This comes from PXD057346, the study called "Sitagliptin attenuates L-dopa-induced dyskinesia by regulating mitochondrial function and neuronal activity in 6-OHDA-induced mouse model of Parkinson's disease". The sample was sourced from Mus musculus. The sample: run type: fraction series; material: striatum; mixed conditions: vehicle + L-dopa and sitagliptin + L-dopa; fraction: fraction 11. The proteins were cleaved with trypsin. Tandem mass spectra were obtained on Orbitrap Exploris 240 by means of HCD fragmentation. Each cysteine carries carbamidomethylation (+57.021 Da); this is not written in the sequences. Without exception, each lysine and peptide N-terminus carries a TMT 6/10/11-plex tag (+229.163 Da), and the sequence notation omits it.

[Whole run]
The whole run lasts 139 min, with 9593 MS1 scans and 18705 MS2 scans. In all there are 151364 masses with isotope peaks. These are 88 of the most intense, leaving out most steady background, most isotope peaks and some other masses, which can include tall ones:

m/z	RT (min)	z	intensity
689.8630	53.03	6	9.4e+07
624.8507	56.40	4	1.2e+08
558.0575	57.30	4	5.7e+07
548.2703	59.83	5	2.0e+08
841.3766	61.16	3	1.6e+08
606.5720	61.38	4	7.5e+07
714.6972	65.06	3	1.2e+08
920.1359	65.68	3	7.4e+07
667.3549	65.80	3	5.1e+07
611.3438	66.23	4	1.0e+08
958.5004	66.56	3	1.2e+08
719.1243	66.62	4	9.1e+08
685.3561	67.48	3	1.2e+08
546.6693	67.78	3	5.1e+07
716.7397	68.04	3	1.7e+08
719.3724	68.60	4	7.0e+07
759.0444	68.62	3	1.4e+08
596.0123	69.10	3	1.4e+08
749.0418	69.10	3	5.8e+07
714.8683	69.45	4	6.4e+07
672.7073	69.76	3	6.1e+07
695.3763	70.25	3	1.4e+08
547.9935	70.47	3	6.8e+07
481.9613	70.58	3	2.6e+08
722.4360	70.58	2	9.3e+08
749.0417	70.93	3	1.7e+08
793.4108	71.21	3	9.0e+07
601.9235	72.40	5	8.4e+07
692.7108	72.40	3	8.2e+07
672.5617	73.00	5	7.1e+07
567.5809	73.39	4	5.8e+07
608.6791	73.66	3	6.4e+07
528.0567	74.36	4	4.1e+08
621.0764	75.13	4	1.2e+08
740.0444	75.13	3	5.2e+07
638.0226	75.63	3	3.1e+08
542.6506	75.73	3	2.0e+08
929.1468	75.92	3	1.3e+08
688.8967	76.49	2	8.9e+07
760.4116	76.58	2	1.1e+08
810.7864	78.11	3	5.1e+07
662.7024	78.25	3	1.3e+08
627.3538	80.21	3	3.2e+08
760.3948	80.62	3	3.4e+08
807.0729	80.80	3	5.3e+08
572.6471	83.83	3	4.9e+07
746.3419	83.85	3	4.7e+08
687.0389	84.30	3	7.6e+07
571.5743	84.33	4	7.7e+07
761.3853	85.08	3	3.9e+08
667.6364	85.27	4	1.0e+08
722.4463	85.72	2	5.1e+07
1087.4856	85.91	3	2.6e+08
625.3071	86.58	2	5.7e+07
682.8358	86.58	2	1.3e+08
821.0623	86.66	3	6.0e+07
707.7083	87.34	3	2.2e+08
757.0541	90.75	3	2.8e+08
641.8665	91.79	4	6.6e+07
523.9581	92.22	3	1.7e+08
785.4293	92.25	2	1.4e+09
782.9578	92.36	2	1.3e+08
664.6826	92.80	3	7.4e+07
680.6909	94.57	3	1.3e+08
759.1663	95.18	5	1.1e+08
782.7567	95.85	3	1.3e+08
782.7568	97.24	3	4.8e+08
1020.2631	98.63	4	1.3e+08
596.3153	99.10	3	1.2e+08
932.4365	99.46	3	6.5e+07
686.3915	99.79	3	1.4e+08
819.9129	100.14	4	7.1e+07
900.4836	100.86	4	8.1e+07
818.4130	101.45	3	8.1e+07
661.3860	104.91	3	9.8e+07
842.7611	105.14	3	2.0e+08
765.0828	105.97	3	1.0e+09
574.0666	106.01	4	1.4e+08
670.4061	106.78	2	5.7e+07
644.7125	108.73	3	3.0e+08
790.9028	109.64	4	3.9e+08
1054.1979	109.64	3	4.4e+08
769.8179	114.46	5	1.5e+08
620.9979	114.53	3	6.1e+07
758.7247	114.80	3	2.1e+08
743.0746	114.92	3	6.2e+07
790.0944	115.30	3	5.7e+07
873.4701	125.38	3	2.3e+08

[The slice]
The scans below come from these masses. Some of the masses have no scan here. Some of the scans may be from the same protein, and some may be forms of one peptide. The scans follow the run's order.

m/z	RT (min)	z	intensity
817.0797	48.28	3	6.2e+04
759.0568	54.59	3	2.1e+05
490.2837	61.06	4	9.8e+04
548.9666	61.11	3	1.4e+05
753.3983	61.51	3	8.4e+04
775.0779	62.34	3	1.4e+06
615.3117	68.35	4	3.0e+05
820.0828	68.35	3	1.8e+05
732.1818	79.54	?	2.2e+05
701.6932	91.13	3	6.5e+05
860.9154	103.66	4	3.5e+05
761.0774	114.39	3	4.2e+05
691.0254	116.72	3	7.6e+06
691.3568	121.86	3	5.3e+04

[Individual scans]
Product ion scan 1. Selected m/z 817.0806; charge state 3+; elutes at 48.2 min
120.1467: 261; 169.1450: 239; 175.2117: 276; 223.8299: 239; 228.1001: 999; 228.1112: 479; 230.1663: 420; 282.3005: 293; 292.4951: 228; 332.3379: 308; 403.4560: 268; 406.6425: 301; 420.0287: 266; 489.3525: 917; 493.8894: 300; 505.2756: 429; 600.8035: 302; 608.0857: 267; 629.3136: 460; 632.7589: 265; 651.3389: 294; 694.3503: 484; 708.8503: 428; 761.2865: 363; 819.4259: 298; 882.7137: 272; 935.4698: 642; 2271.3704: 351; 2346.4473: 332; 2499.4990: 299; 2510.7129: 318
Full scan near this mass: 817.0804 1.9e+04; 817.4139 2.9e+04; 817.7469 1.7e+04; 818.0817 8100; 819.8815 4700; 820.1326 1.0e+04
Match: SQRYSSVYGASVSDEDLK [60%]; else anything else [40%]
Protein: MICOS complex subunit Mic19 (Chchd3, Q9CRB9), if the peptide is right
Ions assigned: 489.3525 -> y_2 | 935.4698 -> y_6 | 600.8035 -> b_8++ | 629.3136 -> b_9++

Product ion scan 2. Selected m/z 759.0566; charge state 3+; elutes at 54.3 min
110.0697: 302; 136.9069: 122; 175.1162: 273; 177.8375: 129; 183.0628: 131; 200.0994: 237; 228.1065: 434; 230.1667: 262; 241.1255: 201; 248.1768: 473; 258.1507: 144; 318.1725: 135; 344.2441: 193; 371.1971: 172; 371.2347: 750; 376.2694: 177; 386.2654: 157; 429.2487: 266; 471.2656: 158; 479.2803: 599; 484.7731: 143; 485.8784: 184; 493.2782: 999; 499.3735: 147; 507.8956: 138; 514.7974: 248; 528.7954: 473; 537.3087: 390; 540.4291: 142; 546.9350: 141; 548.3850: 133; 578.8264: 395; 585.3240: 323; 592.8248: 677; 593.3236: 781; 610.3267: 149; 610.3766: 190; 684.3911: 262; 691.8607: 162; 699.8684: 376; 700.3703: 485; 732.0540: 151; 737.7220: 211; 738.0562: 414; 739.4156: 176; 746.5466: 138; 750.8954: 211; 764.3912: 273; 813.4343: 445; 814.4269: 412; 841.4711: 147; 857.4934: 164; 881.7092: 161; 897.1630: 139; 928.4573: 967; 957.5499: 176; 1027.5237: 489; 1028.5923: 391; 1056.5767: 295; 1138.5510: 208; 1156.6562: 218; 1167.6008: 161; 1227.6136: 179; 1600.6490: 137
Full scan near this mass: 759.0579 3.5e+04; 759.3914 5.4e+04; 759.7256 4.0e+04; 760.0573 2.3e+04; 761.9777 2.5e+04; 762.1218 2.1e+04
Match: RLQQ[+0.9840]TQAQVDEVVDIM[+15.9949]R [75%]; else RLQ[+0.9840]QTQAQVDEVVDIM[+15.9949]R [25%]
Same sequence; the site is what is uncertain.
Protein: Vesicle-associated membrane protein 2 (Vamp2, P63044)
Ions assigned (best match): 175.1162 -> y_1 | 386.2654 -> b_1 | 857.4934 -> b_5 | 429.2487 -> b_5++ | 493.2782 -> b_6++ | 1056.5767 -> b_7 | 528.7954 -> b_7++ | 592.8248 -> b_8++ | 699.8684 -> b_10++ | 764.3912 -> b_11++ | 258.1507 -> y_2-CH4SO | 371.2347 -> y_3-CH4SO | 585.3240 -> y_5-CH4SO | 684.3911 -> y_6-CH4SO | 813.4343 -> y_7-CH4SO | 928.4573 -> y_8-CH4SO | 1027.5237 -> y_9-CH4SO | 610.3766 -> b_3-NH3 | 739.4156 -> b_4-NH3 | 1028.5923 -> a_7 | 737.7220 -> parent-CH4SO+++ | 230.1667 -> cleaved tag | 593.3236 -> b_8++ 13C | 700.3703 -> b_10++ 13C | 738.0562 -> parent-CH4SO+++ 13C

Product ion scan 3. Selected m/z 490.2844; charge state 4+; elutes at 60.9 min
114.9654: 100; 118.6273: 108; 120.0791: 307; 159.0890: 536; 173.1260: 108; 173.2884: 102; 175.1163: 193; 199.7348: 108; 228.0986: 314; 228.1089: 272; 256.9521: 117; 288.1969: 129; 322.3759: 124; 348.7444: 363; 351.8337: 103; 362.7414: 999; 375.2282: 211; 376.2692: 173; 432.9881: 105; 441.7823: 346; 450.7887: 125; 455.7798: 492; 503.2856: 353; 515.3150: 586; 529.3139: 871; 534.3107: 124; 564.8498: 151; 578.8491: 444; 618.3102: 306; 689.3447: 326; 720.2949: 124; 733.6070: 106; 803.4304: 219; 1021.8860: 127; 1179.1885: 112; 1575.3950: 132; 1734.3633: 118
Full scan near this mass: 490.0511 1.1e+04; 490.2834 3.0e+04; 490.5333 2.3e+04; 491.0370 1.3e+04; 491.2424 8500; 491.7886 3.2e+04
Match: KHWFVLADQSLR [99%]
Protein: Myosin phosphatase Rho-interacting protein (Mprip, Q5SWZ5)
Ions assigned: 175.1163 -> y_1 | 288.1969 -> y_2 | 375.2282 -> y_3 | 503.2856 -> y_4 | 618.3102 -> y_5 | 689.3447 -> y_6 | 362.7414 -> b_2++ | 455.7798 -> b_3++ | 529.3139 -> b_4++ | 578.8491 -> b_5++ | 120.0791 -> immonium F | 159.0890 -> immonium W

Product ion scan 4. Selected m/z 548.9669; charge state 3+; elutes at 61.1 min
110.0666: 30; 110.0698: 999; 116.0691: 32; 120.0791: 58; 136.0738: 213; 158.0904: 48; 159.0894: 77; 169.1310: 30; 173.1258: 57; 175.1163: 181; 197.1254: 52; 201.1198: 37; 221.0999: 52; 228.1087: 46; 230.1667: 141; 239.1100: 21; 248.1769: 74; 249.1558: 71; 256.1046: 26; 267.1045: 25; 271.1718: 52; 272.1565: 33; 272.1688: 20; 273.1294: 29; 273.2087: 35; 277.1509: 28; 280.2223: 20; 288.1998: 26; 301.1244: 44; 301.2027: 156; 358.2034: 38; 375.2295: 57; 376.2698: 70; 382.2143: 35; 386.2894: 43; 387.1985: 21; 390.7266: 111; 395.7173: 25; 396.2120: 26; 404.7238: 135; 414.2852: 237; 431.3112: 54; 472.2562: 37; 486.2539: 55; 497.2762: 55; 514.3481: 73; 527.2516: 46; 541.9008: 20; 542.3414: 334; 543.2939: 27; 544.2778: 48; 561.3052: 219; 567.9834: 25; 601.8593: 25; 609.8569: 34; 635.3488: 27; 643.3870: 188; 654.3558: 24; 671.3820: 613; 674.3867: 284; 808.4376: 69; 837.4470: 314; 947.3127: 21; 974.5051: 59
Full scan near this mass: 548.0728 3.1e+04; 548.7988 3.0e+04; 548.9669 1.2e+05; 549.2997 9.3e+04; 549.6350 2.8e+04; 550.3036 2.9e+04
Match: ALQEHYIWSLR [99%]
Protein: Myosin phosphatase Rho-interacting protein (Mprip, Q5SWZ5)
Ions assigned: 175.1163 -> y_1 | 288.1998 -> y_2 | 375.2295 -> y_3 | 561.3052 -> y_4 | 674.3867 -> y_5 | 837.4470 -> y_6 | 974.5051 -> y_7 | 301.2027 -> b_1 | 414.2852 -> b_2 | 542.3414 -> b_3 | 671.3820 -> b_4 | 808.4376 -> b_5 | 404.7238 -> b_5++ | 486.2539 -> b_6++ | 158.0904 -> y_1-NH3 | 271.1718 -> y_2-NH3 | 358.2034 -> y_3-NH3 | 544.2778 -> y_4-NH3 | 654.3558 -> b_4-NH3 | 395.7173 -> b_5-H2O++ | 396.2120 -> b_5-NH3++ | 273.2087 -> a_1 | 386.2894 -> a_2 | 514.3481 -> a_3 | 643.3870 -> a_4 | 543.2939 -> parent-NH3+++ | 173.1258 -> internal SL-CO | 201.1198 -> internal SL | 239.1100 -> internal EH-CO | 249.1558 -> internal YI-CO | 267.1045 -> internal EH | 273.1294 -> internal HY-CO | 277.1509 -> internal YI | 301.1244 -> internal HY | 387.1985 -> internal IWS | 110.0698 -> immonium H | 136.0738 -> immonium Y | 159.0894 -> immonium W | 230.1667 -> cleaved tag

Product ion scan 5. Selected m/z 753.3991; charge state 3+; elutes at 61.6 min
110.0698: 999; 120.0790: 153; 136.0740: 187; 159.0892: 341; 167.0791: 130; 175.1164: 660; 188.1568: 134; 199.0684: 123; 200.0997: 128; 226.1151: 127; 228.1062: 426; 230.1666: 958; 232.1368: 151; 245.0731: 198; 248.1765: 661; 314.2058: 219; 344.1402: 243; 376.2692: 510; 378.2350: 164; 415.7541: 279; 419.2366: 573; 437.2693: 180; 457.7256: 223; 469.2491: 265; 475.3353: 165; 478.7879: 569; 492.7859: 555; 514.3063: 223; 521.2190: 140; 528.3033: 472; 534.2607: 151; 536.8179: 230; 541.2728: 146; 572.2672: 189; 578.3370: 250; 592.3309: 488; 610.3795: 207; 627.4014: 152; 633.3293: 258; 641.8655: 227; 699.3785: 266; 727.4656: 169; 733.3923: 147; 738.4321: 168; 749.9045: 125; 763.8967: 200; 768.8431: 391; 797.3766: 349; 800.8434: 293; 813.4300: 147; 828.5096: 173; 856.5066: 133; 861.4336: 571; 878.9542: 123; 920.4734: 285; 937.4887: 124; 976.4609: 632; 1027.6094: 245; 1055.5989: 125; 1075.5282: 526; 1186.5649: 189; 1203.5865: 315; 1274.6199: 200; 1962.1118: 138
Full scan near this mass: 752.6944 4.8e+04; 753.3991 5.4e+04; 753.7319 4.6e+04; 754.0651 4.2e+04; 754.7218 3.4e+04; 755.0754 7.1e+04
Match: RLQQTQAQVDEVVDIMR [99%]
Protein: Vesicle-associated membrane protein 2 (Vamp2, P63044)
Ions assigned: 175.1164 -> y_1 | 419.2366 -> y_3 | 534.2607 -> y_4 | 633.3293 -> y_5 | 861.4336 -> y_7 | 976.4609 -> y_8 | 1075.5282 -> y_9 | 1203.5865 -> y_10 | 1274.6199 -> y_11 | 627.4014 -> b_3 | 314.2058 -> b_3++ | 378.2350 -> b_4++ | 856.5066 -> b_5 | 492.7859 -> b_6++ | 1055.5989 -> b_7 | 528.3033 -> b_7++ | 592.3309 -> b_8++ | 641.8655 -> b_9++ | 699.3785 -> b_10++ | 763.8967 -> b_11++ | 813.4300 -> b_12++ | 920.4734 -> b_14++ | 1186.5649 -> y_10-NH3 | 610.3795 -> b_3-NH3 | 738.4321 -> b_4-NH3 | 828.5096 -> a_5 | 1027.6094 -> a_7 | 200.0997 -> internal QA | 245.0731 -> internal DE | 344.1402 -> internal VDE | 230.1666 -> cleaved tag

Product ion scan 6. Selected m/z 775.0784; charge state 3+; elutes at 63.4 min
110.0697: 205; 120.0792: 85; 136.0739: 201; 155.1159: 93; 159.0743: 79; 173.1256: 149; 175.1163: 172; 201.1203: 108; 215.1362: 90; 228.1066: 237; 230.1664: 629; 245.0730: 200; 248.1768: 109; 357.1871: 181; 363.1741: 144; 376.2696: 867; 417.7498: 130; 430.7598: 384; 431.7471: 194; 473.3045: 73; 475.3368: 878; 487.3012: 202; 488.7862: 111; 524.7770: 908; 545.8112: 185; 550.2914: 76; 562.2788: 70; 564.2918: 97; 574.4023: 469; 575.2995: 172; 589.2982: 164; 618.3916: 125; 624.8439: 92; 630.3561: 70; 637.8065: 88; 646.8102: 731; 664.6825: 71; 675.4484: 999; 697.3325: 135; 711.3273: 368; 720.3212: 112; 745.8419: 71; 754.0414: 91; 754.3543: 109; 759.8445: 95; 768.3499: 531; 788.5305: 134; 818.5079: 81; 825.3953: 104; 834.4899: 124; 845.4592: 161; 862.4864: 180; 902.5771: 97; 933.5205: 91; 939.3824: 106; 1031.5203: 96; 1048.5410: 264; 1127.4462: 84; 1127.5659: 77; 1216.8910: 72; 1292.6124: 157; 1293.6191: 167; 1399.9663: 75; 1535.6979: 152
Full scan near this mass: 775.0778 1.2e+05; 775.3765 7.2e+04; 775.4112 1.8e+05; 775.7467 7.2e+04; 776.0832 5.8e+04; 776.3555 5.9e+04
Match: RVTFEADEN[+0.9840]ENITVVK [99%]
Protein: MICOS complex subunit Mic19 (Chchd3, Q9CRB9)
Ions assigned: 376.2696 -> y_1 | 475.3368 -> y_2 | 574.4023 -> y_3 | 675.4484 -> y_4 | 788.5305 -> y_5 | 902.5771 -> y_6 | 862.4864 -> b_5 | 431.7471 -> b_5++ | 933.5205 -> b_6 | 1048.5410 -> b_7 | 524.7770 -> b_7++ | 589.2982 -> b_8++ | 1292.6124 -> b_9 | 646.8102 -> b_9++ | 711.3273 -> b_10++ | 1535.6979 -> b_11 | 768.3499 -> b_11++ | 845.4592 -> b_5-NH3 | 1031.5203 -> b_7-NH3 | 637.8065 -> b_9-H2O++ | 759.8445 -> b_11-NH3++ | 834.4899 -> a_5 | 173.1256 -> internal VT-CO | 201.1203 -> internal VT | 215.1362 -> internal IT | 245.0730 -> internal DE | 120.0792 -> immonium F | 230.1664 -> cleaved tag | 1293.6191 -> b_9 13C

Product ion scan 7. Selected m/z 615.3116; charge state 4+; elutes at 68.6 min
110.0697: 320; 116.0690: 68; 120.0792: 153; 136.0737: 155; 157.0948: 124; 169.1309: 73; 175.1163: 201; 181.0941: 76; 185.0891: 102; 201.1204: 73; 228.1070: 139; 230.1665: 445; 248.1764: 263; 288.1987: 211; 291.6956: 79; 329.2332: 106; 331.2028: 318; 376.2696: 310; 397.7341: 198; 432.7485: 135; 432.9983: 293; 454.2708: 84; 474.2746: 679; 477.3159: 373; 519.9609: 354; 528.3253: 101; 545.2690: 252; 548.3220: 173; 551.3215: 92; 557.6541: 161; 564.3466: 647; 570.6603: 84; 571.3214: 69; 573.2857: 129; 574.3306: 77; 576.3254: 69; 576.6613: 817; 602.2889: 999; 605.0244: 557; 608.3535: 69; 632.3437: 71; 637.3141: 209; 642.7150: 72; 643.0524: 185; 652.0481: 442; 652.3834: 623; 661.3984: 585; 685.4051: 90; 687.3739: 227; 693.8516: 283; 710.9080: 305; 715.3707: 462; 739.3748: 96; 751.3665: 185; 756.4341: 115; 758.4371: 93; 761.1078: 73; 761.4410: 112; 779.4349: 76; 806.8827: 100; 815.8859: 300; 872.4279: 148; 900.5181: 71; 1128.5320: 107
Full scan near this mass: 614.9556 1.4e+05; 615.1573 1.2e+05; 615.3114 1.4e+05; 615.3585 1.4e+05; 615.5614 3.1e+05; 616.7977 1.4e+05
Match: DAEGILEDLQSYRGAGHEIR [99%]
Protein: CYFIP-related Rac1 interactor B (Cyrib, Q921M7)
Ions assigned: 175.1163 -> y_1 | 288.1987 -> y_2 | 739.3748 -> y_7 | 573.2857 -> y_10++ | 637.3141 -> y_11++ | 693.8516 -> y_12++ | 751.3665 -> y_13++ | 815.8859 -> y_14++ | 872.4279 -> y_15++ | 545.2690 -> b_3 | 602.2889 -> b_4 | 715.3707 -> b_5 | 1128.5320 -> y_10-NH3 | 806.8827 -> y_14-H2O++ | 687.3739 -> a_5 | 110.0697 -> immonium H | 136.0737 -> immonium Y | 230.1665 -> cleaved tag

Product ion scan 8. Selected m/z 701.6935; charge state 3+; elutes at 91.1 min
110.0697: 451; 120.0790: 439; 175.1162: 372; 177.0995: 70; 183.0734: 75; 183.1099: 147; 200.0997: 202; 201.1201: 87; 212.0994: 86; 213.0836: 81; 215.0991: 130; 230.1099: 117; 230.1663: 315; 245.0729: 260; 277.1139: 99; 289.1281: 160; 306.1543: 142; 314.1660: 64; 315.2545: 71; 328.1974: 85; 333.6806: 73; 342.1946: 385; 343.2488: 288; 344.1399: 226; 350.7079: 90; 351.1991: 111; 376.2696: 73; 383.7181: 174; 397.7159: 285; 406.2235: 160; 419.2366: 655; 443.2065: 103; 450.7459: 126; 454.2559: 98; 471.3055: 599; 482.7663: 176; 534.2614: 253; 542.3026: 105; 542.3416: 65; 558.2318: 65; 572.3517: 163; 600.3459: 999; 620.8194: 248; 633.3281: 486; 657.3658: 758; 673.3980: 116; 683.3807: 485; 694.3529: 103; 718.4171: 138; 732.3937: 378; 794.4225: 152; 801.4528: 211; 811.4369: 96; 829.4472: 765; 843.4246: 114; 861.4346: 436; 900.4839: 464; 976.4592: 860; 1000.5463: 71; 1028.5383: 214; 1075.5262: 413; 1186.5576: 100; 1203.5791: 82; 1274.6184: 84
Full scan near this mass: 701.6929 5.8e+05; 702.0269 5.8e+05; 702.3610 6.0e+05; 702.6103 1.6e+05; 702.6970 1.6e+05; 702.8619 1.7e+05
Compared with scan 5, this peptide measures about 155.12 Da lighter. The peaks in common include that scan's y_3, y_4, y_5, y_7, y_8, y_9, y_10 and y_11. Shifted by that mass: scan 5's b_7 to 900.4839 (b_6 here).
Match: LQQ[+0.9840]TQAQVDEVVDIMR [98%]
Protein: Vesicle-associated membrane protein 2 (Vamp2, P63044)
Ions assigned: 175.1162 -> y_1 | 306.1543 -> y_2 | 419.2366 -> y_3 | 534.2614 -> y_4 | 633.3281 -> y_5 | 732.3937 -> y_6 | 861.4346 -> y_7 | 976.4592 -> y_8 | 1075.5262 -> y_9 | 1203.5791 -> y_10 | 1274.6184 -> y_11 | 343.2488 -> b_1 | 471.3055 -> b_2 | 600.3459 -> b_3 | 829.4472 -> b_5 | 900.4839 -> b_6 | 1028.5383 -> b_7 | 289.1281 -> y_2-NH3 | 843.4246 -> y_7-H2O | 1186.5576 -> y_10-NH3 | 683.3807 -> b_4-H2O | 811.4369 -> b_5-H2O | 315.2545 -> a_1 | 572.3517 -> a_3 | 801.4528 -> a_5 | 1000.5463 -> a_7 | 200.0997 -> internal QA | 212.0994 -> internal TQ-H2O | 215.0991 -> internal VD | 230.1099 -> internal TQ | 245.0729 -> internal DE | 314.1660 -> internal VVD | 344.1399 -> internal VDE | 443.2065 -> internal VDEV | 230.1663 -> cleaved tag

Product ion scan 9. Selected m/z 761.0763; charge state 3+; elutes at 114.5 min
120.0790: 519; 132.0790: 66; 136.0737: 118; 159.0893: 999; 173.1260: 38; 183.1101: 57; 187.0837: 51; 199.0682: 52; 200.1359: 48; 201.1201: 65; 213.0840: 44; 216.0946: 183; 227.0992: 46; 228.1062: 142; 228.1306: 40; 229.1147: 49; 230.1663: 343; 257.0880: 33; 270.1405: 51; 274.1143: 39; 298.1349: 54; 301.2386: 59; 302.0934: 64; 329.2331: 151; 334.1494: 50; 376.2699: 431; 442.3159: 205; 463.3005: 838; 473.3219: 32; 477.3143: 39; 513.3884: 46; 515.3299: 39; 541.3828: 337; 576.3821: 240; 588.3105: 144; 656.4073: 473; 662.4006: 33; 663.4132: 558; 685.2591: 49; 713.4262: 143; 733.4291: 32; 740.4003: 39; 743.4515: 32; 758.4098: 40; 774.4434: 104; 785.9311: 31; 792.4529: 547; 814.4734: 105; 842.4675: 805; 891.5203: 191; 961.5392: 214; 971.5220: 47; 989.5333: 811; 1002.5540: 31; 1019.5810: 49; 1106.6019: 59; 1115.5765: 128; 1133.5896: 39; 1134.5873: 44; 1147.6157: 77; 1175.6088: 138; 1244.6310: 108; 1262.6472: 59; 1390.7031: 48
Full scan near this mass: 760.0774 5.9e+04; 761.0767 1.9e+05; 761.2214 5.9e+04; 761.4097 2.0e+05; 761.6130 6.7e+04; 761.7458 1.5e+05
Match: VLVN[+0.9840]GEFWSQVESLSK [99%]
Protein: Myosin phosphatase Rho-interacting protein (Mprip, Q5SWZ5)
Ions assigned: 376.2699 -> y_1 | 463.3005 -> y_2 | 576.3821 -> y_3 | 663.4132 -> y_4 | 792.4529 -> y_5 | 891.5203 -> y_6 | 1019.5810 -> y_7 | 1106.6019 -> y_8 | 329.2331 -> b_1 | 442.3159 -> b_2 | 541.3828 -> b_3 | 656.4073 -> b_4 | 713.4262 -> b_5 | 842.4675 -> b_6 | 989.5333 -> b_7 | 1175.6088 -> b_8 | 1262.6472 -> b_9 | 1390.7031 -> b_10 | 774.4434 -> y_5-H2O | 1002.5540 -> y_7-NH3 | 971.5220 -> b_7-H2O | 1244.6310 -> b_9-H2O | 301.2386 -> a_1 | 513.3884 -> a_3 | 814.4734 -> a_6 | 961.5392 -> a_7 | 1147.6157 -> a_8 | 173.1260 -> internal SL-CO | 183.1101 -> internal SL-H2O | 200.1359 -> internal QV-CO | 201.1201 -> internal SL | 216.0946 -> internal SQ | 228.1306 -> internal QV | 229.1147 -> internal VE | 274.1143 -> internal WS | 302.0934 -> internal N[+0.9840]GE | 334.1494 -> internal FW | 120.0790 -> immonium F | 159.0893 -> immonium W | 230.1663 -> cleaved tag

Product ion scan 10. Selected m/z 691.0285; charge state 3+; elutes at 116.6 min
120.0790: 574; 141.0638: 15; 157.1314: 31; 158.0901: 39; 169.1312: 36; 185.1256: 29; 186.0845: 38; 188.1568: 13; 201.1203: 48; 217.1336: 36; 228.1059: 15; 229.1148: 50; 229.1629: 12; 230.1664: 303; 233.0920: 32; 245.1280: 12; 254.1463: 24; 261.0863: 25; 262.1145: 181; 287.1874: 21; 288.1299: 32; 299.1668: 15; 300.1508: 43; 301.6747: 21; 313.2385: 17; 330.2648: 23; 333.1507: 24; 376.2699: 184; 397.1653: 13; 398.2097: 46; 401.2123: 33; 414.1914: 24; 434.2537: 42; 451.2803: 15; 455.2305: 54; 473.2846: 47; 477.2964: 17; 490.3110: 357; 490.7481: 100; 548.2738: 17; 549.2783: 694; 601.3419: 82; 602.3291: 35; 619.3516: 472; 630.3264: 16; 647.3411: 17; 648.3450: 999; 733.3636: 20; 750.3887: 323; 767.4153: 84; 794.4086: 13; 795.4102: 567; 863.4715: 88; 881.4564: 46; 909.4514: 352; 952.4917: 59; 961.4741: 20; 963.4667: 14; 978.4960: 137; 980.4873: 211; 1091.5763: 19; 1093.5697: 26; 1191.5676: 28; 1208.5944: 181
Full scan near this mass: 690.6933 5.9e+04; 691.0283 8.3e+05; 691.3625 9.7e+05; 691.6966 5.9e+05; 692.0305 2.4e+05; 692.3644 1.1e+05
Match: GFDVFNALDLMENK [99%]
Protein: Glycylpeptide N-tetradecanoyltransferase 1 (Nmt1, O70310) (or a close relative)
Ions assigned: 376.2699 -> y_1 | 490.3110 -> y_2 | 619.3516 -> y_3 | 750.3887 -> y_4 | 863.4715 -> y_5 | 978.4960 -> y_6 | 1091.5763 -> y_7 | 287.1874 -> b_1 | 434.2537 -> b_2 | 549.2783 -> b_3 | 648.3450 -> b_4 | 795.4102 -> b_5 | 909.4514 -> b_6 | 980.4873 -> b_7 | 1093.5697 -> b_8 | 1208.5944 -> b_9 | 473.2846 -> y_2-NH3 | 601.3419 -> y_3-H2O | 602.3291 -> y_3-NH3 | 733.3636 -> y_4-NH3 | 961.4741 -> y_6-NH3 | 963.4667 -> b_7-NH3 | 1191.5676 -> b_9-NH3 | 767.4153 -> a_5 | 881.4564 -> a_6 | 952.4917 -> a_7 | 157.1314 -> internal AL-CO | 158.0901 -> internal NA-CO | 185.1256 -> internal AL | 186.0845 -> internal NA | 201.1203 -> internal LD-CO | 217.1336 -> internal LM-CO | 229.1148 -> internal LD | 233.0920 -> internal ME-CO | 245.1280 -> internal LM | 261.0863 -> internal ME | 262.1145 -> internal FN | 299.1668 -> internal NAL | 300.1508 -> internal ALD | 333.1507 -> internal FNA | 414.1914 -> internal NALD | 120.0790 -> immonium F | 230.1664 -> cleaved tag

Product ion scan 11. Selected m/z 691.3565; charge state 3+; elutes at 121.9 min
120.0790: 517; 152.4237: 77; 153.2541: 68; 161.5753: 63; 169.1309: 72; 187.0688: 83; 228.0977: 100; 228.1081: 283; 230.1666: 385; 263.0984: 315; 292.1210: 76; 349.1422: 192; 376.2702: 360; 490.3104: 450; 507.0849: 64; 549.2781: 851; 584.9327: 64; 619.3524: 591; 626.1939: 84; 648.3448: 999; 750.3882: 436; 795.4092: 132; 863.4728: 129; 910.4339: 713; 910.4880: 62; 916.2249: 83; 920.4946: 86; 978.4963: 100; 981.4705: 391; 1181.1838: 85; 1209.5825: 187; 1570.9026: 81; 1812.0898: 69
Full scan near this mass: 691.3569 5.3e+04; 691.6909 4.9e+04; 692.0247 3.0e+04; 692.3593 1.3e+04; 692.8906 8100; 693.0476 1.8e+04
Compared with scan 10, this peptide measures about 0.98 Da heavier. Shared peaks include that scan's b_4, b_5, y_1, y_2, y_3, y_4, y_5 and y_6. Moved by the same mass: that scan's b_6 to 910.4339, b_7 to 981.4705, b_9 to 1209.5825.
Match: GFDVFN[+0.9840]ALDLMENK [99%]
Protein: Glycylpeptide N-tetradecanoyltransferase 1 (Nmt1, O70310) (or a close relative)
Ions assigned: 376.2702 -> y_1 | 490.3104 -> y_2 | 619.3524 -> y_3 | 750.3882 -> y_4 | 863.4728 -> y_5 | 978.4963 -> y_6 | 549.2781 -> b_3 | 648.3448 -> b_4 | 795.4092 -> b_5 | 910.4339 -> b_6 | 981.4705 -> b_7 | 1209.5825 -> b_9 | 187.0688 -> internal N[+0.9840]A | 263.0984 -> internal FD | 120.0790 -> immonium F | 230.1666 -> cleaved tag

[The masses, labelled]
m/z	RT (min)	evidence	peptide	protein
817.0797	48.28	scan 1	SQRYSSVYGASVSDEDLK (uncertain)	Chchd3, if the peptide is right
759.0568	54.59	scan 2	RLQQ[+0.9840]TQAQVDEVVDIM[+15.9949]R (site uncertain)	Vamp2
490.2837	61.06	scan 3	KHWFVLADQSLR	Mprip
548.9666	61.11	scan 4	ALQEHYIWSLR	Mprip
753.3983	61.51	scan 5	RLQQTQAQVDEVVDIMR	Vamp2
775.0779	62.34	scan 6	RVTFEADEN[+0.9840]ENITVVK	Chchd3
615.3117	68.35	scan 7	DAEGILEDLQSYRGAGHEIR	Cyrib
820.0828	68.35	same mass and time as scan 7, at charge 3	DAEGILEDLQSYRGAGHEIR	Cyrib
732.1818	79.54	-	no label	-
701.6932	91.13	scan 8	LQQ[+0.9840]TQAQVDEVVDIMR	Vamp2
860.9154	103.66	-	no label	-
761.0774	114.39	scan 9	VLVN[+0.9840]GEFWSQVESLSK	Mprip
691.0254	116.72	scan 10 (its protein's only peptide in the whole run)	GFDVFNALDLMENK	Nmt1 (or a close relative) (rests on one peptide)
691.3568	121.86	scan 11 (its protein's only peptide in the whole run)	GFDVFN[+0.9840]ALDLMENK	Nmt1 (or a close relative) (rests on one peptide)

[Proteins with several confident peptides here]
- Scans 2, 5 and 8: 2 peptides of Vesicle-associated membrane protein 2 (Vamp2, P63044). These scans cover residues 31-47 of its 116 residues.
- Scans 3, 4 and 9: 3 peptides of Myosin phosphatase Rho-interacting protein (Mprip, Q5SWZ5). These scans cover residues 368-379, 1465-1480 and 1862-1872 of its 2269 residues.